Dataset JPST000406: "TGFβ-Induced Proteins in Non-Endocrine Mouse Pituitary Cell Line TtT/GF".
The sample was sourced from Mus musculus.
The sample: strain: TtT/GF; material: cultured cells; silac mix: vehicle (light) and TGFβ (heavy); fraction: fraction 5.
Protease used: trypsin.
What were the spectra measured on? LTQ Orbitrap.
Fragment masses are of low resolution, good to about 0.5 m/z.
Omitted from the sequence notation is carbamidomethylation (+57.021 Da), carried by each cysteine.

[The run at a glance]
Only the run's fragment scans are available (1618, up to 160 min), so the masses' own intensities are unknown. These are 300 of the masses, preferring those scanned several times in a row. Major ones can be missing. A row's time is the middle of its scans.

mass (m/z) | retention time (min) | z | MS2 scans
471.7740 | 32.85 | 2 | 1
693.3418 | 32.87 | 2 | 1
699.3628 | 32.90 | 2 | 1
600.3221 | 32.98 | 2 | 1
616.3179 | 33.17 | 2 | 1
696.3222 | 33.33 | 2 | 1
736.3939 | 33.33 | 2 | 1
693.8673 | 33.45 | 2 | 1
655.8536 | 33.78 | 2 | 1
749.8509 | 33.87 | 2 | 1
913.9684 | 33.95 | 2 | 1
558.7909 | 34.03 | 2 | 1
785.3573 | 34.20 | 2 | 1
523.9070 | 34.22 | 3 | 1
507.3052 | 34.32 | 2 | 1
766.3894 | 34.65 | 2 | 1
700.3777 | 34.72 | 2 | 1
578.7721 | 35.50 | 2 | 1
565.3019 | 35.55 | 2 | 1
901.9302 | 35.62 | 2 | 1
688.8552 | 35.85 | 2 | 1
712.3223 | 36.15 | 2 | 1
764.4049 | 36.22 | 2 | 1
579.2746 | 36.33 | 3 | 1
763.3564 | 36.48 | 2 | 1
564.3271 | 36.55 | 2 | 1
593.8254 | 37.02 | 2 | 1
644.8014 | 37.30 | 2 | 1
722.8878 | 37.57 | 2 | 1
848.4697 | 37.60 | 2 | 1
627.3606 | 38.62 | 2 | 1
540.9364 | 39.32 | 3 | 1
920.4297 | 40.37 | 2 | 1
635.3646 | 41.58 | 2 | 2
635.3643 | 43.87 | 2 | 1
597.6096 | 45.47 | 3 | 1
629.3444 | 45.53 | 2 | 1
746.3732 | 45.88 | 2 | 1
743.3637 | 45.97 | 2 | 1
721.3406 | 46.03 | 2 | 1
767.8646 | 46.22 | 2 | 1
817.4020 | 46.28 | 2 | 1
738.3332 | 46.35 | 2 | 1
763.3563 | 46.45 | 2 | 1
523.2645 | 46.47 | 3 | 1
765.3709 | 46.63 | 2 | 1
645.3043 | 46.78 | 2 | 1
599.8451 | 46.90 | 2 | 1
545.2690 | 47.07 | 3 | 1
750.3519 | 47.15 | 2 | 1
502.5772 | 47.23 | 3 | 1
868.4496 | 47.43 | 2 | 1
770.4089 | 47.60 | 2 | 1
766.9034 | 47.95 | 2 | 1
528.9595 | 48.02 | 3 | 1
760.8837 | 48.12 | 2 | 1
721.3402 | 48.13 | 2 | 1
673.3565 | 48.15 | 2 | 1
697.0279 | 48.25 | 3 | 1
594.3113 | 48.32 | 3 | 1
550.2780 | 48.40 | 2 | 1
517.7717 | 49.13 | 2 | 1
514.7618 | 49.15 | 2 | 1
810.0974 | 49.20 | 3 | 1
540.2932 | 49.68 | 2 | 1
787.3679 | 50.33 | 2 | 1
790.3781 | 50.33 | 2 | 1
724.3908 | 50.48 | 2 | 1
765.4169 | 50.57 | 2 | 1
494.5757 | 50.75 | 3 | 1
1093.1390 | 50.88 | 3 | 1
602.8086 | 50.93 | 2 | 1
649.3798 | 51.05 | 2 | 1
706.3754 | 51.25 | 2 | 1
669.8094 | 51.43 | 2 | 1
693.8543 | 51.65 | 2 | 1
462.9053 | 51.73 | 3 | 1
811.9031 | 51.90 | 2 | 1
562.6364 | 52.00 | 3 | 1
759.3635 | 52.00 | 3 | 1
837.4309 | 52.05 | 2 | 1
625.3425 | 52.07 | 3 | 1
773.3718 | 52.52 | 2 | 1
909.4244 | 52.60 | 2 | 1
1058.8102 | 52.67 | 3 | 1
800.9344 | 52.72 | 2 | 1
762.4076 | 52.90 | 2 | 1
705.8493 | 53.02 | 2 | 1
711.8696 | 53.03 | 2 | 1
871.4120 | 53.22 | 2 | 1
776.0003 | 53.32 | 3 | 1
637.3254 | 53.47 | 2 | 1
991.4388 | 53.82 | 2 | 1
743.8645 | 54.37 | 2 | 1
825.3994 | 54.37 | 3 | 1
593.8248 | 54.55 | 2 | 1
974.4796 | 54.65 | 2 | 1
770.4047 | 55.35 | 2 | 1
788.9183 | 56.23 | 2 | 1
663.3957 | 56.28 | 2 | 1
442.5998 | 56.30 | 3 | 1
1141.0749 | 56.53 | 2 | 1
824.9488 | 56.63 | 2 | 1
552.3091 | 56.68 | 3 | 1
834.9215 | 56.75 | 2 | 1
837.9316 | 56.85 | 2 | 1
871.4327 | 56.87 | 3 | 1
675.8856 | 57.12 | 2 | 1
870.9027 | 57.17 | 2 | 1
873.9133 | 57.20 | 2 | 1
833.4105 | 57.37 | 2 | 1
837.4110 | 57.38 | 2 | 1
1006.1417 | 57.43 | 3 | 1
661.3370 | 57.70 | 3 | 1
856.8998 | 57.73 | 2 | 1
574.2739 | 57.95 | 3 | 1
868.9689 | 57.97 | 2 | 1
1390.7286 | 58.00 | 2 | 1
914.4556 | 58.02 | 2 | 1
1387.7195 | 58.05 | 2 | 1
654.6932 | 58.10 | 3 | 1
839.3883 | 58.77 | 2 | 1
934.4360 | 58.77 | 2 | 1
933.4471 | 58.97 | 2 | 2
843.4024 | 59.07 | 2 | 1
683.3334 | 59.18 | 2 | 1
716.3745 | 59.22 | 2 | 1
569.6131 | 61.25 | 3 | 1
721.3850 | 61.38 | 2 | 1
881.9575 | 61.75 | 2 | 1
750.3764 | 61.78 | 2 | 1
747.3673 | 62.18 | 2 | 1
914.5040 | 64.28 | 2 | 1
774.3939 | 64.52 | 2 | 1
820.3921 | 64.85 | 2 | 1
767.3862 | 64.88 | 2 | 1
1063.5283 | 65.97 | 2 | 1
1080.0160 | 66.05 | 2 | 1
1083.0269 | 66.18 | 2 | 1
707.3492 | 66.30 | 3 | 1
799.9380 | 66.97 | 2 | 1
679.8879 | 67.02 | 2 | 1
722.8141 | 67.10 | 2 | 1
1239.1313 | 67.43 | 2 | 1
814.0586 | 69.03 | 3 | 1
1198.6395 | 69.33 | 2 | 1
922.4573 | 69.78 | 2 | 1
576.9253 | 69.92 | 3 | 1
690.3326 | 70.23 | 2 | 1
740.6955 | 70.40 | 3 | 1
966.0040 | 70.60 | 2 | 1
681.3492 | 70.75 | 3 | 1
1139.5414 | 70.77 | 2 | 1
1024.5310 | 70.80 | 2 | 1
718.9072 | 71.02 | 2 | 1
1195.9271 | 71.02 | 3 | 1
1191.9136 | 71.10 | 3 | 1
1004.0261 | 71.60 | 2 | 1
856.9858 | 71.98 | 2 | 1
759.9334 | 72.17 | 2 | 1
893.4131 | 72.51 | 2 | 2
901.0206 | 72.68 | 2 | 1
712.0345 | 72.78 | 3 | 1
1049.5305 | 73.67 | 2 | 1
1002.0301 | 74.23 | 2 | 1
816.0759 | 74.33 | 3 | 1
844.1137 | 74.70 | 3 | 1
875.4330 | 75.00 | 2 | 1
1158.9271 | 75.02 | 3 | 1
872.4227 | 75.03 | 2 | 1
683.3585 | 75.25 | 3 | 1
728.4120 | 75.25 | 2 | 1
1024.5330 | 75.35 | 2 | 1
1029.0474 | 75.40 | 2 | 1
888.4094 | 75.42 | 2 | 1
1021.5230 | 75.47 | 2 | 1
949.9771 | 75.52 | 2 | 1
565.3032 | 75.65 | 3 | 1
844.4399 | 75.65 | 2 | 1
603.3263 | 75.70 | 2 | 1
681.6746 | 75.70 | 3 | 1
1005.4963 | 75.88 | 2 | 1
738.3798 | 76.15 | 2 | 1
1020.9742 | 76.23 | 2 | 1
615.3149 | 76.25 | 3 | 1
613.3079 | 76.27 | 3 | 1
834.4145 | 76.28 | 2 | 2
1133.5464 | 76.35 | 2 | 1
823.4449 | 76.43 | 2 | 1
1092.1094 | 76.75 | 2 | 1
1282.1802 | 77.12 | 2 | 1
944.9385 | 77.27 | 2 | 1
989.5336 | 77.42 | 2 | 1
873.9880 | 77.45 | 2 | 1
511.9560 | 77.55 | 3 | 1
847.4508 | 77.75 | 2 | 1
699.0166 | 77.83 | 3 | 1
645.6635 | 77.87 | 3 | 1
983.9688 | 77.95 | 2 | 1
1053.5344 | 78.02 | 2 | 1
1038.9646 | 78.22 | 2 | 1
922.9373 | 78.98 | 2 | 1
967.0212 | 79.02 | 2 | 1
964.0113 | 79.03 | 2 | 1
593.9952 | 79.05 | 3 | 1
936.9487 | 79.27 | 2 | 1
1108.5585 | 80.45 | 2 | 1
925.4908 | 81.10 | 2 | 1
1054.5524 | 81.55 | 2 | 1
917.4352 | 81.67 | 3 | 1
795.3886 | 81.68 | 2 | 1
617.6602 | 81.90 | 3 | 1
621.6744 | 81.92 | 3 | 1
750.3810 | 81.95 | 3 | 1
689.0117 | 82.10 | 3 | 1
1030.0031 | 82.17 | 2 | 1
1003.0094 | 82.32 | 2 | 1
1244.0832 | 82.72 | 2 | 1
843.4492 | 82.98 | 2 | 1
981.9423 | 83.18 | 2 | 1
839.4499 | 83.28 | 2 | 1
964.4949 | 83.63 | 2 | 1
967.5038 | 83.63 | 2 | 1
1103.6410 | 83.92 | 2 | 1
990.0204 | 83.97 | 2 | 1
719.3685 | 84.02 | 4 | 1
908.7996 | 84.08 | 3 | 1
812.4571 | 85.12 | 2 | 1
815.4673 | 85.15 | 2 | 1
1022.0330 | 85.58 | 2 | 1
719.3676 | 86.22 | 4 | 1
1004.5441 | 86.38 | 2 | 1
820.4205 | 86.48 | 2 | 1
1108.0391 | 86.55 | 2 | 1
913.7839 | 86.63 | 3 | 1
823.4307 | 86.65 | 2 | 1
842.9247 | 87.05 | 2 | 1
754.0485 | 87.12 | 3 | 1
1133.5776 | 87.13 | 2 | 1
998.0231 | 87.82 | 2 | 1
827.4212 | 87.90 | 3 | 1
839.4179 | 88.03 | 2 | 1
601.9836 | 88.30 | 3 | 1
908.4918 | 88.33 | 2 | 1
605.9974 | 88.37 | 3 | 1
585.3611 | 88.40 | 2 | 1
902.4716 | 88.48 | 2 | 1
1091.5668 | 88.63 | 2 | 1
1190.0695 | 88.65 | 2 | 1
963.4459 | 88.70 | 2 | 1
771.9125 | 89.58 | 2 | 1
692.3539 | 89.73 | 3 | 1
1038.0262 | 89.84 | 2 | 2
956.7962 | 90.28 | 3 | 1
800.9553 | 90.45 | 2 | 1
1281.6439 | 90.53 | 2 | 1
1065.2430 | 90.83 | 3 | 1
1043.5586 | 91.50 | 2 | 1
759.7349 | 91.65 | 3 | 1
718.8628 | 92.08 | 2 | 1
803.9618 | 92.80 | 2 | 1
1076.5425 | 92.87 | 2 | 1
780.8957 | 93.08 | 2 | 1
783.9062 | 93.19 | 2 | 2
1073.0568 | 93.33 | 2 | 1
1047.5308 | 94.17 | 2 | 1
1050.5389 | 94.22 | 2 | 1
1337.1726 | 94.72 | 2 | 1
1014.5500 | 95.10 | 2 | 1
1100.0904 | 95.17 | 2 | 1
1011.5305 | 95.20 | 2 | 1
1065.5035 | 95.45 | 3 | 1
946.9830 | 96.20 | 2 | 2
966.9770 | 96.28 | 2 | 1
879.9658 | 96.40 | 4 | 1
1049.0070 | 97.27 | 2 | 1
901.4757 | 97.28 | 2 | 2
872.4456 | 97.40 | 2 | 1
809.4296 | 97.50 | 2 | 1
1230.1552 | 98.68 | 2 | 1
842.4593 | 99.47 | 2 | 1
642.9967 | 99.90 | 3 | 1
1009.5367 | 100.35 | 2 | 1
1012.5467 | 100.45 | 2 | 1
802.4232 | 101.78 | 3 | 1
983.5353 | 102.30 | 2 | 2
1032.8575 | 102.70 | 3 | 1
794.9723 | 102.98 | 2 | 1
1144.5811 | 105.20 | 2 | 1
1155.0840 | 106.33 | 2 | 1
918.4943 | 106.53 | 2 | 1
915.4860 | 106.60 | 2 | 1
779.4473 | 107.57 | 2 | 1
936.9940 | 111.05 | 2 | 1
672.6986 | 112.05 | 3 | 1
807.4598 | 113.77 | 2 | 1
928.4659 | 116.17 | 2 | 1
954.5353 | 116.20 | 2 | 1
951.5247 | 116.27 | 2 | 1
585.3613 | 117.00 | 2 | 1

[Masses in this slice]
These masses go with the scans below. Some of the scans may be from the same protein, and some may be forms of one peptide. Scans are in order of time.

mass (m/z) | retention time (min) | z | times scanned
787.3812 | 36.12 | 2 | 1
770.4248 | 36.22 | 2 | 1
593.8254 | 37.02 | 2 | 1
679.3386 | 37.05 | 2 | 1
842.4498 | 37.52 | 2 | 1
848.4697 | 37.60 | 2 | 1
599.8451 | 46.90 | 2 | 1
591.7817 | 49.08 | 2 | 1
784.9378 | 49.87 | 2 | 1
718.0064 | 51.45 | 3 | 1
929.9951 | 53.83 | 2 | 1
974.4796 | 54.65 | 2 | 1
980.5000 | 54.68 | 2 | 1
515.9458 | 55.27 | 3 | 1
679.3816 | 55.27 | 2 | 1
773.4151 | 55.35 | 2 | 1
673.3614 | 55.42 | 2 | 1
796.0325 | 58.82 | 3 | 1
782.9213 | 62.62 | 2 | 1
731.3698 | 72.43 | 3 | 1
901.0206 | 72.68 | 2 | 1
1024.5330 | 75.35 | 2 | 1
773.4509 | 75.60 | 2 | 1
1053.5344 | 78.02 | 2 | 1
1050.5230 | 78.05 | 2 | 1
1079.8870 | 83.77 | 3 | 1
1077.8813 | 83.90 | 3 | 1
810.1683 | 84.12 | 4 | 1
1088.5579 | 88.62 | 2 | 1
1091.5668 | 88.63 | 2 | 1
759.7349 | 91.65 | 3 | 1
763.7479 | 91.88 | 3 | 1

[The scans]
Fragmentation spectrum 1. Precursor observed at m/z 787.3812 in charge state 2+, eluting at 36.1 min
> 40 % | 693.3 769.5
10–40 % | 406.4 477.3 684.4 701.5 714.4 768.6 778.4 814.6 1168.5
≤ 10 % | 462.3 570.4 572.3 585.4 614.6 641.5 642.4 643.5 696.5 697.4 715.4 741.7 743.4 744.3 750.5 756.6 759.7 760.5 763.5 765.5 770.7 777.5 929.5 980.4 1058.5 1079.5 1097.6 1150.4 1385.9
What it could be:
1. STPTEEDLSHAPQR(+6) - confident, 99%
From: Integrin alpha-11 (Itga11, P61622)
Peak identities: 406.4 (y3), 477.3 (y4), 614.6 (y5), 684.4 (y6-NH3 or y12-H2O(2+)), 693.3 (y12(2+)), 701.5 (y6), 760.5 (b7), 778.4 (prec-H2O(2+)), 814.6 (y7), 929.5 (y8), 1058.5 (y9), 1079.5 (b10-H2O), 1097.6 (b10), 1168.5 (b11), 1385.9 (y12)

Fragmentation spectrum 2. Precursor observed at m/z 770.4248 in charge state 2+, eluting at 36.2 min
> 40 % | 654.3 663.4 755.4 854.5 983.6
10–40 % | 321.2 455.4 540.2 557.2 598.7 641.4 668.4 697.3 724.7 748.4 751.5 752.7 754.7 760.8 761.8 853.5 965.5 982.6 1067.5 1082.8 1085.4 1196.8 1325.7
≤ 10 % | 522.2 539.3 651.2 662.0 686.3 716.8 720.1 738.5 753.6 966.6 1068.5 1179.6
What it could be:
1. TLENVEVNGEK(+6)PAK(+6) - confident, 99%
From: Peptidyl-prolyl cis-trans isomerase D (Ppid, Q9CR16)
Peak identities: 321.2 (y3), 455.4 (y4), 539.3 (b5-H2O), 540.2 (b5-NH3), 557.2 (b5), 598.7 (y11(2+)), 641.4 (y6), 654.3 (y12-H2O(2+)), 663.4 (y12(2+)), 668.4 (b6-H2O), 686.3 (b6), 720.1 (y13(2+)), 738.5 (y7-NH3), 755.4 (y7), 761.8 (prec-H2O(2+)), 854.5 (y8), 965.5 (y9-H2O), 966.6 (y9-H2O+i), 983.6 (y9), 1067.5 (b10-H2O), 1082.8 (y10), 1085.4 (b10), 1179.6 (y11-NH3), 1196.8 (y11), 1325.7 (y12)

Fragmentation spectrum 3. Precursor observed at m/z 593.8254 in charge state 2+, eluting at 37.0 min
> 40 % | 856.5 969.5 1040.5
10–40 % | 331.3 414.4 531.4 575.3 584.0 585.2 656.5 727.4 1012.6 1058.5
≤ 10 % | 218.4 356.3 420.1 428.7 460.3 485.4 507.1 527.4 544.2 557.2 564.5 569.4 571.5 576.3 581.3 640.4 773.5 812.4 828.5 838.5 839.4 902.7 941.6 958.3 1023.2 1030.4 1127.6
What it could be:
1. RQELEAELAK - confident, 99%
From: Plectin (Plec, Q9QXS1)
Peak identities: 218.4 (y2), 331.3 (y3), 414.4 (b3), 428.7 (b7(2+)), 460.3 (y4), 527.4 (b4), 531.4 (y5), 585.2 (prec-H2O(2+)), 656.5 (b5), 727.4 (b6), 773.5 (y7), 828.5 (a7), 838.5 (b7-H2O), 839.4 (b7-NH3), 856.5 (b7), 902.7 (y8), 941.6 (a8), 969.5 (b8), 1012.6 (y9-H2O), 1040.5 (b9)

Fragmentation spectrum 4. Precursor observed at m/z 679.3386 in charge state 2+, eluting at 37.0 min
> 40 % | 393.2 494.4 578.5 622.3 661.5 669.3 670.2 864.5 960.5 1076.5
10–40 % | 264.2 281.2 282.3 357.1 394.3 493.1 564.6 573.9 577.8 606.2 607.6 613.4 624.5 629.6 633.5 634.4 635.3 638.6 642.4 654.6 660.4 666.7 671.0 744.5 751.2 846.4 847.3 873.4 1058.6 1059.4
What it could be:
1. NPSVSEHLPDEK(+6) - confident, 99%
From: Pericentriolar material 1 protein (Pcm1, Q9R0L6)
Peak identities: 264.2 (y2-H2O), 281.2 (b3-H2O), 282.3 (y2), 494.4 (y4), 573.9 (y10(2+)), 607.6 (y5), 622.3 (y11(2+)), 670.2 (prec-H2O(2+)), 744.5 (y6), 751.2 (b7), 846.4 (b8-H2O), 864.5 (b8), 873.4 (y7), 960.5 (y8), 1058.6 (b10-H2O), 1059.4 (y9 or b10-NH3), 1076.5 (b10)

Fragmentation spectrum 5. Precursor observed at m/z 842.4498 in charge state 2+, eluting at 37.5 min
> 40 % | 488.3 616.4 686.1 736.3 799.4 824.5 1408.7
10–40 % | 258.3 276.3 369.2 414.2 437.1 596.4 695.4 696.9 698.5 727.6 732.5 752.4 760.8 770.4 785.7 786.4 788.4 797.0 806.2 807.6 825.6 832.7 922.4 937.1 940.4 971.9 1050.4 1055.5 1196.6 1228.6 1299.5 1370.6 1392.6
What it could be:
1. IVTAAGAENIQKPDEK - confident, 99%
From: Sister chromatid cohesion protein PDS5 homolog A (Pds5a, Q6A026)
Peak identities: 276.3 (y2), 488.3 (y4), 616.4 (y5), 686.1 (y13(2+)), 695.4 (b8-H2O), 736.3 (y14(2+)), 786.4 (y15(2+)), 799.4 (a9), 922.4 (b10-H2O), 1196.6 (b12), 1228.6 (y11), 1370.6 (y13), 1408.7 (b14)

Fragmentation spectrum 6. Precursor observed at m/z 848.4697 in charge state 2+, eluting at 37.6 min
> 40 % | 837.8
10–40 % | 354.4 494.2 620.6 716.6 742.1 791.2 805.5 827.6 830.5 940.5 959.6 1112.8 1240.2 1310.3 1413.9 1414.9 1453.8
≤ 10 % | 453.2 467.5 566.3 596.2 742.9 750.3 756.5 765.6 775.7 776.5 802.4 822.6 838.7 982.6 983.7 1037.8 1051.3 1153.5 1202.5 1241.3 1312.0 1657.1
What it could be:
1. IVTAAGAENIQK(+6)PDEK(+6) - confident, 99%
From: Sister chromatid cohesion protein PDS5 homolog A (Pds5a, Q6A026)
Peak identities: 494.2 (y4), 566.3 (b7-H2O), 756.5 (y6), 827.6 (b9), 940.5 (b10), 983.7 (y8), 1112.8 (y9), 1312.0 (y12), 1414.9 (b14)

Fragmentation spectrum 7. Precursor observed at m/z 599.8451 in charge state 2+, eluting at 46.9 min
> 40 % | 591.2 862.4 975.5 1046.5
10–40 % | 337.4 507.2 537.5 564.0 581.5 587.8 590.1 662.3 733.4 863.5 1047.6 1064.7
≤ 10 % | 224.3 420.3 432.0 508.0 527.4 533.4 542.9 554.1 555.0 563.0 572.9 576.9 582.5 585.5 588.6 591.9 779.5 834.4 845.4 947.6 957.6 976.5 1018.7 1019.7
What it could be:
1. R(+6)QELEAELAK(+6) - confident, 99%
From: Plectin (Plec, Q9QXS1)
Peak identities: 224.3 (y2), 337.4 (y3), 420.3 (b3), 432.0 (b7(2+)), 533.4 (b4), 537.5 (y5), 591.2 (prec-H2O(2+)), 662.3 (b5), 733.4 (b6), 779.5 (y7), 834.4 (a7), 845.4 (b7-NH3), 862.4 (b7), 863.5 (b7+i), 947.6 (a8), 957.6 (b8-H2O), 975.5 (b8), 976.5 (b8+i), 1046.5 (b9), 1047.6 (b9+i)

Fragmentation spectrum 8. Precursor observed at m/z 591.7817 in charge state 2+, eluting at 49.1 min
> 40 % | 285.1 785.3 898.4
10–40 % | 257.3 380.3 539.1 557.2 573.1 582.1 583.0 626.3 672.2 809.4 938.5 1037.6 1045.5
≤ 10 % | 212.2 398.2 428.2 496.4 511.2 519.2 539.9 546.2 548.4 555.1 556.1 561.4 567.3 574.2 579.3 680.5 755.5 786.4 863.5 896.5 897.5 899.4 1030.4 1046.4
What it could be:
1. HFILDECDK(+6) - confident, 99%
From: Spliceosome RNA helicase Ddx39b (Ddx39b, Q9Z1N5)
Peak identities: 257.3 (a2), 285.1 (b2), 380.3 (b3-H2O), 398.2 (b3), 428.2 (y3), 511.2 (b4), 539.1 (y4-H2O), 557.2 (y4), 583.0 (prec-H2O(2+)), 626.3 (b5), 672.2 (y5), 755.5 (b6), 785.3 (y6), 786.4 (y6+i), 897.5 (b7-H2O), 898.4 (y7), 899.4 (y7+i), 1030.4 (b8), 1045.5 (y8), 1046.4 (y8+i)

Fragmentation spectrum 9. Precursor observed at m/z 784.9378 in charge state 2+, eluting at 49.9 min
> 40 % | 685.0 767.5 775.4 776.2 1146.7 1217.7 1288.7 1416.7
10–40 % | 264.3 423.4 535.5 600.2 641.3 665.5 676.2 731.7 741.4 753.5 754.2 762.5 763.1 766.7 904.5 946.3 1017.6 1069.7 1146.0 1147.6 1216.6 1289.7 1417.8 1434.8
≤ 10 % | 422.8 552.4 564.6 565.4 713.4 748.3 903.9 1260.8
What it could be:
1. TVSPDR(+6)LELEAAQK(+6) - confident, 99%
From: Importin subunit beta-1 (Kpnb1, P70168)
Peak identities: 423.4 (y4), 535.5 (y9(2+)), 552.4 (y5), 641.3 (y11(2+)), 665.5 (y6), 685.0 (y12(2+)), 775.4 (b7), 776.2 (prec-H2O(2+)), 904.5 (b8), 1017.6 (b9), 1069.7 (y9), 1146.7 (b10), 1147.6 (b10+i), 1217.7 (b11), 1288.7 (b12), 1289.7 (b12+i), 1416.7 (b13), 1417.8 (b13+i)

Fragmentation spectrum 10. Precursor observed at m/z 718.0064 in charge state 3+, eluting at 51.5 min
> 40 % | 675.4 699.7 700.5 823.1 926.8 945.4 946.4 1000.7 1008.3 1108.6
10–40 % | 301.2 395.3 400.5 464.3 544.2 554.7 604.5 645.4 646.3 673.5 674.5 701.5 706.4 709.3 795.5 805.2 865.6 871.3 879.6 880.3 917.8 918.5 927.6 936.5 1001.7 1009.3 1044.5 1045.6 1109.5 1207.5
What it could be:
1. HYNEEGSQVYNDAHILEK(+6) - confident, 99%
From: Protein polybromo-1 (Pbrm1, Q8BSQ9)
Peak identities: 301.2 (b2), 395.3 (y3), 544.2 (b4), 554.7 (y9(2+)), 604.5 (y10(2+) or b10(2+)), 645.4 (y5), 805.2 (y14(2+)), 823.1 (b14(2+)), 879.6 (b15(2+)), 926.8 (y16(2+)), 945.4 (b8), 946.4 (b8+i), 1000.7 (b17(2+)), 1008.3 (y17(2+)), 1044.5 (b9), 1045.6 (b9+i), 1108.6 (y9), 1109.5 (y9+i), 1207.5 (b10)

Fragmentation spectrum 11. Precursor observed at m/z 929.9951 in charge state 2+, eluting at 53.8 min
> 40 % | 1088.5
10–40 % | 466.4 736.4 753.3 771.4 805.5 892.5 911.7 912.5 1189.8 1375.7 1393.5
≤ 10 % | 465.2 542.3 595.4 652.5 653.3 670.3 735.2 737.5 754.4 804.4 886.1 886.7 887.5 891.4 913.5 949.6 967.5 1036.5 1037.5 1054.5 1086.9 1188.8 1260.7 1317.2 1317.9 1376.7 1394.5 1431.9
What it could be:
1. LSQVNGATPVSPIEPESK(+6) - confident, 99%
From: Myb-binding protein 1A (Mybbp1a, Q7TPV4)
Peak identities: 466.4 (y4), 542.3 (b5), 595.4 (y5), 652.5 (b7-H2O), 670.3 (b7), 753.3 (b8-H2O), 771.4 (b8), 805.5 (y7), 892.5 (y8), 949.6 (b10-H2O), 967.5 (b10), 1036.5 (b11-H2O), 1054.5 (b11), 1088.5 (y10), 1189.8 (y11), 1260.7 (y12), 1317.9 (y13), 1375.7 (b14-H2O), 1393.5 (b14), 1394.5 (b14+i), 1431.9 (y14)

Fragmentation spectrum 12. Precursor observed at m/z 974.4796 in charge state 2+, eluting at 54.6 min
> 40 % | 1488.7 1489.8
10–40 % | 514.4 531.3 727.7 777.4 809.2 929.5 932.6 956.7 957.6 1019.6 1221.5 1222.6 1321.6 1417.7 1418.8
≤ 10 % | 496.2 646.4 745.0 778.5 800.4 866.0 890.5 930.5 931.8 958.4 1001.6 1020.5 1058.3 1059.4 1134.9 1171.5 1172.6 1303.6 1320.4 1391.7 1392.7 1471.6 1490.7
What it could be:
1. SMIKPAVSDEIMDQQQK - confident, 99%
From: Advillin (Avil, O88398)
Peak identities: 514.4 (y4-NH3), 531.3 (y4), 646.4 (y5), 745.0 (y13(2+)), 777.4 (y6), 778.5 (y6+i), 809.2 (y14(2+)), 890.5 (y7), 929.5 (b9), 930.5 (b9+i), 1001.6 (y8-H2O), 1019.6 (y8), 1020.5 (y8+i), 1171.5 (b11), 1172.6 (b11+i), 1221.5 (y10), 1222.6 (y10+i), 1303.6 (y11-NH3), 1391.7 (y12), 1392.7 (y12+i), 1417.7 (b13), 1418.8 (b13+i), 1471.6 (y13-NH3), 1488.7 (y13), 1489.8 (y13+i)

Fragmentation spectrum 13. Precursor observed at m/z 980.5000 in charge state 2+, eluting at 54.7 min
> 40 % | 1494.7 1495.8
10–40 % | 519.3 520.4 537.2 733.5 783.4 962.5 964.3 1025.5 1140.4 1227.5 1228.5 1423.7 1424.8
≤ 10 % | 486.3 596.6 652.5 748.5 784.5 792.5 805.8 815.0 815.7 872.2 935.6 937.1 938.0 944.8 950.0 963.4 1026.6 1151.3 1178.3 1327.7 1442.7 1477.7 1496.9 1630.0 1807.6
What it could be:
1. SMIK(+6)PAVSDEIMDQQQK(+6) - confident, 99%
From: Advillin (Avil, O88398)
Peak identities: 519.3 (y4-H2O), 537.2 (y4), 652.5 (y5), 733.5 (b7), 783.4 (y6), 784.5 (y6+i), 792.5 (a8), 805.8 (y14-H2O(2+)), 815.0 (y14(2+)), 935.6 (b9), 937.1 (y16(2+)), 1025.5 (y8), 1026.6 (y8+i), 1140.4 (y9), 1227.5 (y10), 1228.5 (y10+i), 1423.7 (b13), 1424.8 (b13+i), 1477.7 (y13-NH3), 1494.7 (y13), 1495.8 (y13+i)

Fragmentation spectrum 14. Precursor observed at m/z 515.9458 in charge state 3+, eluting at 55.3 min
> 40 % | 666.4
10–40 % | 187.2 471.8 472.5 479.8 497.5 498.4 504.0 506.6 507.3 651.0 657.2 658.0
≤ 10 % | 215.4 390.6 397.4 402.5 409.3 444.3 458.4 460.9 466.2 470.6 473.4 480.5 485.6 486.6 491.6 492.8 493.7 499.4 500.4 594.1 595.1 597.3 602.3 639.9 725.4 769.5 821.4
What it could be:
1. TIQDHLLQVEESK(+6) - confident, 99%
From: Nucleoprotein TPR (Tpr, F6ZDS4)
Peak identities: 187.2 (a2), 458.4 (b4), 498.4 (y4), 499.4 (y4+i), 597.3 (y5), 602.3 (y10(2+)), 666.4 (y11(2+)), 725.4 (y6)

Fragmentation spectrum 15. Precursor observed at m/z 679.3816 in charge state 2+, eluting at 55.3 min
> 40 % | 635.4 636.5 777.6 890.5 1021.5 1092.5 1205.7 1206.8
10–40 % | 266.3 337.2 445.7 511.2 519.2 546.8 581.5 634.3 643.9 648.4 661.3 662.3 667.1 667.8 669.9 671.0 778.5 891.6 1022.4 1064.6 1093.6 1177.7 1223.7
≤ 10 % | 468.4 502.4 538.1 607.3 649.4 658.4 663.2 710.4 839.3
What it could be:
1. R(+6)QVEEEIMALK(+6) - confident, 99%
From: Plectin (Plec, Q9QXS1)
Peak identities: 266.3 (y2), 337.2 (y3), 468.4 (y4), 502.4 (b4-NH3), 519.2 (b4), 546.8 (b9(2+)), 581.5 (y5), 648.4 (b5), 710.4 (y6), 777.6 (b6), 778.5 (b6+i), 839.3 (y7), 890.5 (b7), 891.6 (b7+i), 1021.5 (b8), 1022.4 (b8+i), 1064.6 (a9), 1092.5 (b9), 1093.6 (b9+i), 1177.7 (y10-H2O or a10), 1205.7 (b10), 1206.8 (b10+i)

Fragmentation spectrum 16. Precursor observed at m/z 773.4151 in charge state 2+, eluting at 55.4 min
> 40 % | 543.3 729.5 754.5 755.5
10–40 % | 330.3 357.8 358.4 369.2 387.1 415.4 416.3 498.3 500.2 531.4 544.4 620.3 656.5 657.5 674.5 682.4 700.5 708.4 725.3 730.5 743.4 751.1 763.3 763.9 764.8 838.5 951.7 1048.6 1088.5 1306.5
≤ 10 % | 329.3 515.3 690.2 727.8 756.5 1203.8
What it could be:
1. TIQDHLLQVEESK(+6) - confident, 99%
From: Nucleoprotein TPR (Tpr, F6ZDS4)
Peak identities: 369.2 (y3), 498.3 (y4), 657.5 (y11-H2O(2+)), 708.4 (b6), 725.3 (y6), 838.5 (y7), 951.7 (y8), 1048.6 (b9), 1088.5 (y9), 1203.8 (y10)

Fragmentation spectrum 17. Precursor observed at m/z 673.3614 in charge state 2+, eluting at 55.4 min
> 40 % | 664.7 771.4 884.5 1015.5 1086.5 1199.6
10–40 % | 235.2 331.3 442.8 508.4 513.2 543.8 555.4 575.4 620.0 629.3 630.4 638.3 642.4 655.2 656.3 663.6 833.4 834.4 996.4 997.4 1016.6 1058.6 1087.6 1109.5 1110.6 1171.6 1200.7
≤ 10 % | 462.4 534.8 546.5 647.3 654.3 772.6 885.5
What it could be:
1. RQVEEEIMALK - confident, 99%
From: Plectin (Plec, Q9QXS1)
Peak identities: 331.3 (y3), 442.8 (b7(2+)), 462.4 (y4), 508.4 (b8(2+)), 513.2 (b4), 534.8 (b9-H2O(2+)), 543.8 (b9(2+)), 575.4 (y5), 642.4 (b5), 664.7 (prec-H2O(2+)), 771.4 (b6), 772.6 (b6+i), 833.4 (y7), 834.4 (y7+i), 884.5 (b7), 885.5 (b7+i), 1015.5 (b8), 1016.6 (b8+i), 1086.5 (b9), 1087.6 (b9+i), 1171.6 (y10-H2O or a10), 1199.6 (b10), 1200.7 (b10+i)

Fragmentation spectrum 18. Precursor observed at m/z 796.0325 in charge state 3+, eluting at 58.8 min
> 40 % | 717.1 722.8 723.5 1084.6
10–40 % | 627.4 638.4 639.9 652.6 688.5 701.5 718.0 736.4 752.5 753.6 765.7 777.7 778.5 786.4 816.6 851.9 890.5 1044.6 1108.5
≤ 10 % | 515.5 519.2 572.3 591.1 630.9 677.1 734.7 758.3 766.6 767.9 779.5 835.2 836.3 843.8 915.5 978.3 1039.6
What it could be:
1. AFPDHFTYEPHEVDATQGYR(+6) - probable, 90%
From: Glycogen [starch] synthase, muscle (Gys1, Q9Z1E4)
Peak identities: 639.9 (y11(2+)), 701.5 (y6), 723.5 (y18(3+)), 736.4 (b12(2+) or b19(3+)), 816.6 (y7 or b7), 843.8 (b14(2+)), 915.5 (y8), 1044.6 (y9), 1084.6 (y18(2+)), 1108.5 (b9)

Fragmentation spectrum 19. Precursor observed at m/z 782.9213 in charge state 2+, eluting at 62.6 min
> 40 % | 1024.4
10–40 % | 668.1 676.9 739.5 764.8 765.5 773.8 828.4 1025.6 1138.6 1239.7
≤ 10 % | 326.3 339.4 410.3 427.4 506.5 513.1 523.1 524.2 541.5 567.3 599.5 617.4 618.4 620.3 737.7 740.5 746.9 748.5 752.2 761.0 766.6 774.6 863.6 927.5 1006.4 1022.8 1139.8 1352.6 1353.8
What it could be:
1. IVLTNPVCTEVGEK(+6) - confident, 99%
From: Eukaryotic translation initiation factor 2 subunit 3, X-linked (Eif2s3x, Q9Z0N1) (or a close relative)
Peak identities: 326.3 (b3), 339.4 (y3), 410.3 (b4-NH3), 427.4 (b4), 524.2 (b5-NH3), 541.5 (b5), 567.3 (y5), 668.1 (y12-H2O(2+) or y6), 676.9 (y12(2+)), 773.8 (prec-H2O(2+)), 828.4 (y7), 927.5 (y8), 1006.4 (y9-H2O), 1024.4 (y9), 1025.6 (y9+i), 1138.6 (y10), 1239.7 (y11), 1352.6 (y12), 1353.8 (y12+i)

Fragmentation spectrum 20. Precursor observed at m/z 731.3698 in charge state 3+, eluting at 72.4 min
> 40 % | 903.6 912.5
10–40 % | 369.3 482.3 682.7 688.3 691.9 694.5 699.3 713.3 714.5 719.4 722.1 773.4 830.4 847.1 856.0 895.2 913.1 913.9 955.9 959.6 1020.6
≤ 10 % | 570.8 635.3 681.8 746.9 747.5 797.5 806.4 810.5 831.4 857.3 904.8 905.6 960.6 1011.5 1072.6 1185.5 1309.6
What it could be:
1. HQQASFPSQEELQTVISEK(+6) - confident, 99%
From: Kinectin (Ktn1, Q61595)
Peak identities: 369.3 (y3), 482.3 (y4), 570.8 (b10(2+)), 635.3 (b11(2+)), 691.9 (b12(2+)), 699.3 (b6), 746.9 (b13-H2O(2+)), 797.5 (b14-H2O(2+)), 806.4 (b14(2+)), 810.5 (y7), 847.1 (b15-H2O(2+)), 856.0 (b15(2+)), 903.6 (b16-H2O(2+)), 905.6 (y8-H2O), 912.5 (b16(2+)), 955.9 (b17(2+)), 1011.5 (b9), 1020.6 (b18(2+)), 1309.6 (y11)

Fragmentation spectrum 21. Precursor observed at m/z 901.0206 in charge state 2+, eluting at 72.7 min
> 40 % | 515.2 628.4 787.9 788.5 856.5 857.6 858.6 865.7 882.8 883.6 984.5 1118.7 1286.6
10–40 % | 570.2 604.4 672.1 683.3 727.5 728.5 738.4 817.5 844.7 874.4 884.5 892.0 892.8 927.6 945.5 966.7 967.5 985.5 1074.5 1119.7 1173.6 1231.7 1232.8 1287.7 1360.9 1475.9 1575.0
What it could be:
1. IIVDELK(+6)QEVISTSSK(+6) - confident, 99%
From: Small ribosomal subunit protein RACK1 (Rack1, P68040)
Peak identities: 515.2 (y5), 570.2 (b5), 628.4 (y6), 672.1 (y12-H2O(2+)), 683.3 (b6), 727.5 (y7), 728.5 (y7+i), 738.4 (y13(2+) or b13(2+)), 787.9 (y14(2+)), 817.5 (b7), 844.7 (y15(2+)), 856.5 (y8), 892.0 (prec-H2O(2+)), 927.6 (b8-H2O), 945.5 (b8), 967.5 (y9-NH3), 984.5 (y9), 985.5 (y9+i), 1074.5 (b9), 1118.7 (y10), 1119.7 (y10+i), 1173.6 (b10), 1231.7 (y11), 1232.8 (y11+i), 1360.9 (y12), 1475.9 (y13), 1575.0 (y14)

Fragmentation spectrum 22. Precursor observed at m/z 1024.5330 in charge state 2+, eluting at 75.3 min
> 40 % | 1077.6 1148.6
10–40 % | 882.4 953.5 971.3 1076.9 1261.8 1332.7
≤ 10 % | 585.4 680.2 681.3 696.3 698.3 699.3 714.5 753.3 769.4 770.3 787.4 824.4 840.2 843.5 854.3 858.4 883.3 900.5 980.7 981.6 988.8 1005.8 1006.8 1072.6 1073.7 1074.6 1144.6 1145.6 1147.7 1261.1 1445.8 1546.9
What it could be:
1. CLVETLALAPHEEYIQR(+6) - confident, 99%
From: Protein O-mannosyl-transferase TMTC3 (Tmtc3, Q8BRH0)
Peak identities: 585.4 (y4), 696.3 (y5-H2O), 698.3 (b6-H2O), 714.5 (y5), 769.4 (b7-H2O), 770.3 (b7-H2O+i), 787.4 (b7), 843.5 (y6), 882.4 (b8-H2O), 883.3 (b8-H2O+i), 900.5 (b8), 953.5 (b9-H2O), 980.7 (y7), 981.6 (y7+i), 1077.6 (y8), 1148.6 (y9), 1261.8 (y10), 1332.7 (y11), 1546.9 (y13)

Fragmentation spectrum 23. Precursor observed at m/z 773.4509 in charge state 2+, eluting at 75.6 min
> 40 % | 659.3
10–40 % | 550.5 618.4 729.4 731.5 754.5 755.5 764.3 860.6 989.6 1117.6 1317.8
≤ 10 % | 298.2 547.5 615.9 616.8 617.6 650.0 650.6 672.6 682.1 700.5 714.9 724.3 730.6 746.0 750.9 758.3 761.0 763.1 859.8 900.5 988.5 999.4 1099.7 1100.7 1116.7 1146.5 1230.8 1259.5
What it could be:
1. VESLQEEIAFLK(+6)K(+6) - confident, 99%
From: Vimentin (Vim, P20152)
Peak identities: 298.2 (b3-H2O), 547.5 (y4), 550.5 (y9-H2O(2+)), 615.9 (y10(2+)), 618.4 (y5), 659.3 (y11(2+)), 714.9 (y12-H2O(2+)), 731.5 (y6), 764.3 (prec-H2O(2+)), 860.6 (y7), 900.5 (a8), 989.6 (y8), 999.4 (b9), 1099.7 (y9-H2O), 1100.7 (y9-NH3), 1117.6 (y9), 1146.5 (b10), 1230.8 (y10), 1259.5 (b11), 1317.8 (y11)

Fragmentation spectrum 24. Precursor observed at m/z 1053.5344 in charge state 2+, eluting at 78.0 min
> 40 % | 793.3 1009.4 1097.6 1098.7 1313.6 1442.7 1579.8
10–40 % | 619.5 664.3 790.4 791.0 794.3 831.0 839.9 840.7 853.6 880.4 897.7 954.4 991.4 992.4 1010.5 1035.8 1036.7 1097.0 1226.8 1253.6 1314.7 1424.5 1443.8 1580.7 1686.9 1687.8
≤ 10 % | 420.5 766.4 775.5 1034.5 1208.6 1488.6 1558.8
What it could be:
1. GAALDVHESEPFSFAQGPLK(+6) - confident, 99%
From: C-terminal-binding protein 2 (Ctbp2, P56546)
Peak identities: 420.5 (y4), 619.5 (y6), 664.3 (b7), 766.4 (y7), 775.5 (b8-H2O), 790.4 (y14(2+)), 793.3 (b8), 794.3 (b8+i), 831.0 (y15-H2O(2+)), 839.9 (y15(2+)), 853.6 (y8), 880.4 (b9), 897.7 (y16(2+)), 954.4 (y17(2+)), 991.4 (b10-H2O), 992.4 (b10-H2O+i), 1009.4 (b10), 1010.5 (b10+i), 1097.6 (y10), 1098.7 (y10+i), 1208.6 (y11-H2O), 1226.8 (y11), 1253.6 (b12), 1313.6 (y12), 1314.7 (y12+i), 1442.7 (y13), 1443.8 (y13+i), 1558.8 (b15), 1579.8 (y14), 1580.7 (y14+i), 1686.9 (b16), 1687.8 (b16+i)

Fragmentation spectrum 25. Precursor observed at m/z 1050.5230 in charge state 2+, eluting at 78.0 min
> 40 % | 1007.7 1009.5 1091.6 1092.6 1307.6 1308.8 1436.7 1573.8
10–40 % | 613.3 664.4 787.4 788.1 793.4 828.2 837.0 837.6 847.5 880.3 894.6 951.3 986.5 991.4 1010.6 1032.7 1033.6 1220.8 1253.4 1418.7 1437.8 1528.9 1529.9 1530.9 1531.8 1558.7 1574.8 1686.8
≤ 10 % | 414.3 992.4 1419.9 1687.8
Relative to scan 24, the neutral mass is about 6.02 Da lighter. The peaks in common include scan 24's b7, b8, b9, b10, b12, b15 and b16. Moved by the same mass: scan 24's y4 to 414.3, y6 to 613.3, y8 to 847.5, y10 to 1091.6, y11 to 1220.8.
What it could be:
1. GAALDVHESEPFSFAQGPLK - confident, 99%
From: C-terminal-binding protein 2 (Ctbp2, P56546)
Peak identities: 414.3 (y4), 613.3 (y6), 664.4 (b7), 787.4 (y14(2+)), 793.4 (b8), 828.2 (y15-H2O(2+)), 837.0 (y15(2+)), 847.5 (y8), 880.3 (b9), 894.6 (y16(2+)), 951.3 (y17(2+)), 986.5 (y18(2+)), 991.4 (b10-H2O), 992.4 (b10-H2O+i), 1009.5 (b10), 1010.6 (b10+i), 1091.6 (y10), 1092.6 (y10+i), 1220.8 (y11), 1253.4 (b12), 1307.6 (y12), 1308.8 (y12+i), 1418.7 (y13-H2O), 1419.9 (y13-H2O+i), 1436.7 (y13), 1437.8 (y13+i), 1558.7 (b15), 1573.8 (y14), 1574.8 (y14+i), 1686.8 (b16), 1687.8 (b16+i)

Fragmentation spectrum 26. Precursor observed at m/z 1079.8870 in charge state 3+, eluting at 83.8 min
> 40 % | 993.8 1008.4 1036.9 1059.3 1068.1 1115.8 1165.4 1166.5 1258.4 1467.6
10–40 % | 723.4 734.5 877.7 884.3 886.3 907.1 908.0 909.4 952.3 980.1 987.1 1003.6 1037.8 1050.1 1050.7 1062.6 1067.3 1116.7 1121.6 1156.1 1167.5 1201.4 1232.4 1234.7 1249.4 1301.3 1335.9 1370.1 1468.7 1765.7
What it could be:
1. TAVIDHHNYDVSDLGQHTLIVADTENLLK(+6) - probable, 90%
From: Dolichyl-diphosphooligosaccharide--protein glycosyltransferase 48 kDa subunit (Ddost, O54734)
Peak identities: 723.4 (y6), 734.5 (b13(2+)), 886.3 (y16(2+)), 909.4 (y8), 987.1 (y18(2+)), 1008.4 (y9), 1036.9 (y19(2+)), 1050.1 (b19-H2O(2+)), 1059.3 (b19(2+)), 1115.8 (b20(2+)), 1121.6 (y10), 1156.1 (b21-H2O(2+)), 1165.4 (b21(2+)), 1232.4 (y22(2+)), 1234.7 (y11), 1258.4 (b23(2+)), 1301.3 (y23(2+)), 1335.9 (y12), 1370.1 (y24(2+)), 1467.6 (b13), 1468.7 (b13+i), 1765.7 (b16)

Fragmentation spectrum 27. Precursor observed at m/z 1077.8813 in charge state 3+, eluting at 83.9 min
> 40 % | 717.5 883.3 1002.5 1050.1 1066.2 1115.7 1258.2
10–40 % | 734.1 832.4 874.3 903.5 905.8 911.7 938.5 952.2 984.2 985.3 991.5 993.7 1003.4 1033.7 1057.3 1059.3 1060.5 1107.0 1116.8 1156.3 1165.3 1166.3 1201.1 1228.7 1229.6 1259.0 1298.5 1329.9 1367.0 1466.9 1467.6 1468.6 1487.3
Relative to scan 26, this peptide measures about 6.02 Da lighter. The peaks in common include scan 26's b13, b19(2+), b21(2+) and b23(2+). Moved by the same mass: that scan's y6 to 717.5, y8 to 903.5, y9 to 1002.5, y11 to 1228.7, y12 to 1329.9.
What it could be:
1. TAVIDHHNYDVSDLGQHTLIVADTENLLK - confident, 99%
From: Dolichyl-diphosphooligosaccharide--protein glycosyltransferase 48 kDa subunit (Ddost, O54734)
Peak identities: 717.5 (y6), 734.1 (y13(2+) or b13(2+)), 832.4 (y7), 883.3 (y16(2+) or b16(2+)), 903.5 (y8), 911.7 (y24(3+)), 952.2 (b17(2+)), 984.2 (y18(2+)), 991.5 (b27(3+)), 1002.5 (y9), 1003.4 (y9+i), 1033.7 (y19(2+)), 1050.1 (b19-H2O(2+)), 1059.3 (b19(2+)), 1115.7 (y10 or b20(2+)), 1156.3 (b21-H2O(2+)), 1165.3 (b21(2+)), 1201.1 (b22(2+)), 1228.7 (y11), 1229.6 (y22(2+)), 1258.2 (b23(2+)), 1298.5 (y23(2+)), 1329.9 (y12), 1367.0 (y24(2+)), 1466.9 (y13), 1467.6 (b13), 1468.6 (b13+i)

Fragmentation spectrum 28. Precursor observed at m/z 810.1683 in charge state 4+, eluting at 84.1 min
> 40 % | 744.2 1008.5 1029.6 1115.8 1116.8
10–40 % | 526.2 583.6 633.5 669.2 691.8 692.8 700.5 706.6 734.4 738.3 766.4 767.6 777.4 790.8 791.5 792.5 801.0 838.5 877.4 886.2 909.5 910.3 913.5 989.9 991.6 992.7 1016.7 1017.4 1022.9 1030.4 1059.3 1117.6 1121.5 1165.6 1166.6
Same neutral mass as scan 26, in a different charge state and at about the same time. The peaks in common include scan 26's b13(2+), b19(2+), b20(2+), y8, y9, y10 and y16(2+).
What it could be:
1. TAVIDHHNYDVSDLGQHTLIVADTENLLK(+6) - confident, 99%
From: Dolichyl-diphosphooligosaccharide--protein glycosyltransferase 48 kDa subunit (Ddost, O54734)
Peak identities: 526.2 (b9(2+)), 633.5 (b11(2+)), 706.6 (b19(3+)), 734.4 (b13(2+)), 744.2 (b20(3+)), 777.4 (b21(3+)), 790.8 (b14(2+)), 801.0 (y14(2+) or b22(3+)), 838.5 (y7), 886.2 (y16(2+)), 909.5 (y8), 910.3 (y8+i), 991.6 (y9-NH3 or b27(3+)), 1008.5 (y9), 1022.9 (y27(3+)), 1029.6 (b28(3+)), 1059.3 (b19(2+)), 1115.8 (b20(2+)), 1121.5 (y10), 1166.6 (b10)

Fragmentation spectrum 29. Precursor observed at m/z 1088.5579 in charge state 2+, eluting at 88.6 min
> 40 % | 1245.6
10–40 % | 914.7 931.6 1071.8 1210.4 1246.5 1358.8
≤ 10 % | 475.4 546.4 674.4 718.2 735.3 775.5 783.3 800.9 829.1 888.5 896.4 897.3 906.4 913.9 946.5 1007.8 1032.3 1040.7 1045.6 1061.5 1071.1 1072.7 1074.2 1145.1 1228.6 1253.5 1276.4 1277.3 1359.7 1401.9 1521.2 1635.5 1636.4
What it could be:
1. TNLIVNYLPQNMTQEELR - probable, 90%
From: ELAV-like protein 1 (Elavl1, P70372)
Peak identities: 546.4 (y4), 674.4 (y5), 775.5 (y6), 888.5 (y7-H2O), 906.4 (y7), 914.7 (b8-NH3), 931.6 (b8), 1228.6 (y10-NH3), 1245.6 (y10), 1246.5 (y10+i), 1358.8 (y11), 1359.7 (y11+i), 1401.9 (b12)

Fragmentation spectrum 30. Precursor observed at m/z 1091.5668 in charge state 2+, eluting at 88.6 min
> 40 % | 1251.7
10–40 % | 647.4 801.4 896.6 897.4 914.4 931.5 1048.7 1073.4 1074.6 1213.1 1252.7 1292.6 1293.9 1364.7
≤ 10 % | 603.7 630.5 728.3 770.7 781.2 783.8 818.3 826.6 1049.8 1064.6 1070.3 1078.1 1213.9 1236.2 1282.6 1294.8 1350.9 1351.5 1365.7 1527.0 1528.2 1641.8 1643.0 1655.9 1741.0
Compared with scan 29, this peptide measures about 6.02 Da heavier. The peaks in common include scan 29's b8. Moved by the same mass: that scan's y10 to 1251.7, y11 to 1364.7.
What it could be:
1. TNLIVNYLPQNMTQEELR(+6) - probable, 90%
From: ELAV-like protein 1 (Elavl1, P70372)
Peak identities: 801.4 (b7-NH3), 818.3 (b7), 914.4 (b8-NH3), 931.5 (b8), 1251.7 (y10), 1252.7 (y10+i), 1364.7 (y11), 1365.7 (y11+i), 1641.8 (y13), 1741.0 (y14)

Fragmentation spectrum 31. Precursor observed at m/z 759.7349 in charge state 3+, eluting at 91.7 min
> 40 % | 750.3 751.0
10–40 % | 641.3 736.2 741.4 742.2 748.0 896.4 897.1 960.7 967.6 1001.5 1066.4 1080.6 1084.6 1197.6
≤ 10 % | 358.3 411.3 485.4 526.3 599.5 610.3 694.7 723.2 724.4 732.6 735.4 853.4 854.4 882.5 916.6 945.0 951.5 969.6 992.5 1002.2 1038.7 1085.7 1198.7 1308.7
What it could be:
1. NGWKPVGDLLIDSLQDHIEK - confident, 99%
From: Utrophin (Utrn, E9Q6R7)
Peak identities: 358.3 (b3), 485.4 (y8(2+)), 526.3 (y4), 599.5 (y10(2+)), 641.3 (y5), 854.4 (b8), 882.5 (y7), 896.4 (y16(2+)), 945.0 (b17(2+)), 960.7 (y17(2+)), 967.6 (b9), 969.6 (y8), 992.5 (b18-H2O(2+)), 1001.5 (b18(2+)), 1066.4 (b19(2+) or y9-H2O), 1080.6 (b10), 1084.6 (y9), 1085.7 (y9+i), 1197.6 (y10), 1198.7 (y10+i), 1308.7 (b12)

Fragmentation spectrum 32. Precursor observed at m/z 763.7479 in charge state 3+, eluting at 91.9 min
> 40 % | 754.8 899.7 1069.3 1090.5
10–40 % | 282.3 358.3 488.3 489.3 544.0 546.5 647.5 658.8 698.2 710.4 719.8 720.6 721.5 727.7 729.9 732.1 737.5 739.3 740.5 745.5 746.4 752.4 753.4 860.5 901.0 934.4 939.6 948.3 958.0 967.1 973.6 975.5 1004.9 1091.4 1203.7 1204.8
What it could be:
1. NGWK(+6)PVGDLLIDSLQDHIEK(+6) - confident, 99%
From: Utrophin (Utrn, E9Q6R7)
Peak identities: 282.3 (y2), 358.3 (b3), 488.3 (y8(2+)), 544.0 (b10(2+)), 647.5 (y5), 658.8 (y11(2+)), 745.5 (b7), 860.5 (b8), 899.7 (y16(2+)), 948.3 (b17(2+)), 973.6 (b9), 975.5 (y8), 1004.9 (b18(2+)), 1069.3 (b19(2+)), 1090.5 (y9), 1091.4 (y9+i), 1203.7 (y10)

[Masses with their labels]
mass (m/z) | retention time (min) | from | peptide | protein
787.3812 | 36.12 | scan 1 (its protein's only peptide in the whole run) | STPTEEDLSHAPQR(+6) | Itga11 (rests on one peptide)
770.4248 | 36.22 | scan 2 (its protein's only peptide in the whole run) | TLENVEVNGEK(+6)PAK(+6) | Ppid (rests on one peptide)
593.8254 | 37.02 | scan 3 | RQELEAELAK | Plec
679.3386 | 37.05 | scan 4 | NPSVSEHLPDEK(+6) | Pcm1
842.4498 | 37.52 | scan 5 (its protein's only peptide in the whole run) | IVTAAGAENIQKPDEK | Pds5a (rests on one peptide)
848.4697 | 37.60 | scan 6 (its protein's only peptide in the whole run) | IVTAAGAENIQK(+6)PDEK(+6) | Pds5a (rests on one peptide)
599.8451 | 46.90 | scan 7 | R(+6)QELEAELAK(+6) | Plec
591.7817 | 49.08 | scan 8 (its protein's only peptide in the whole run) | HFILDECDK(+6) | Ddx39b (rests on one peptide)
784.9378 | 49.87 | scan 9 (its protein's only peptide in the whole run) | TVSPDR(+6)LELEAAQK(+6) | Kpnb1 (rests on one peptide)
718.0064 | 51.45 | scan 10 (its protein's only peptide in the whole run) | HYNEEGSQVYNDAHILEK(+6) | Pbrm1 (rests on one peptide)
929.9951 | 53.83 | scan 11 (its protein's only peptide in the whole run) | LSQVNGATPVSPIEPESK(+6) | Mybbp1a (rests on one peptide)
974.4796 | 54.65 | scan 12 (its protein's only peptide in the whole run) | SMIKPAVSDEIMDQQQK | Avil (rests on one peptide)
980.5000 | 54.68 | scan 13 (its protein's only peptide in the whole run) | SMIK(+6)PAVSDEIMDQQQK(+6) | Avil (rests on one peptide)
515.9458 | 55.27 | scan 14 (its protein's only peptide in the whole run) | TIQDHLLQVEESK(+6) | Tpr (rests on one peptide)
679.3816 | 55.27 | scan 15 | R(+6)QVEEEIMALK(+6) | Plec
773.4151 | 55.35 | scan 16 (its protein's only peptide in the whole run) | TIQDHLLQVEESK(+6) | Tpr (rests on one peptide)
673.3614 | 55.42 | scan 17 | RQVEEEIMALK | Plec
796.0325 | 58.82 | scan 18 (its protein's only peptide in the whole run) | AFPDHFTYEPHEVDATQGYR(+6) | Gys1 (rests on one peptide)
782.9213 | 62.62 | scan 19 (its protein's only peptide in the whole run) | IVLTNPVCTEVGEK(+6) | Eif2s3x (or a close relative) (rests on one peptide)
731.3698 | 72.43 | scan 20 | HQQASFPSQEELQTVISEK(+6) | Ktn1
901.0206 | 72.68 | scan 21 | IIVDELK(+6)QEVISTSSK(+6) | Rack1
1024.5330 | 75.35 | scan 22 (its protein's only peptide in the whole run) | CLVETLALAPHEEYIQR(+6) | Tmtc3 (rests on one peptide)
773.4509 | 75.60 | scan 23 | VESLQEEIAFLK(+6)K(+6) | Vim
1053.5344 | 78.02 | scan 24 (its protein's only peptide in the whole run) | GAALDVHESEPFSFAQGPLK(+6) | Ctbp2 (rests on one peptide)
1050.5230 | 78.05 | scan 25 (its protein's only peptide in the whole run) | GAALDVHESEPFSFAQGPLK | Ctbp2 (rests on one peptide)
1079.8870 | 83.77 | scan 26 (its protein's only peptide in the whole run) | TAVIDHHNYDVSDLGQHTLIVADTENLLK(+6) | Ddost (rests on one peptide)
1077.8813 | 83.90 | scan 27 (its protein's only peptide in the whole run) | TAVIDHHNYDVSDLGQHTLIVADTENLLK | Ddost (rests on one peptide)
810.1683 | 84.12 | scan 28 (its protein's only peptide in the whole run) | TAVIDHHNYDVSDLGQHTLIVADTENLLK(+6) | Ddost (rests on one peptide)
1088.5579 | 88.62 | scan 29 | TNLIVNYLPQNMTQEELR | Elavl1
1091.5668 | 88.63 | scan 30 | TNLIVNYLPQNMTQEELR(+6) | Elavl1
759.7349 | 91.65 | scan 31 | NGWKPVGDLLIDSLQDHIEK | Utrn
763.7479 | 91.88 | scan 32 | NGWK(+6)PVGDLLIDSLQDHIEK(+6) | Utrn

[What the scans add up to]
- Scans 3, 7, 15 and 17: 2 peptides of Plectin (Plec, Q9QXS1). These scans cover residues 1895-1904 and 2066-2076 of its 4691 residues.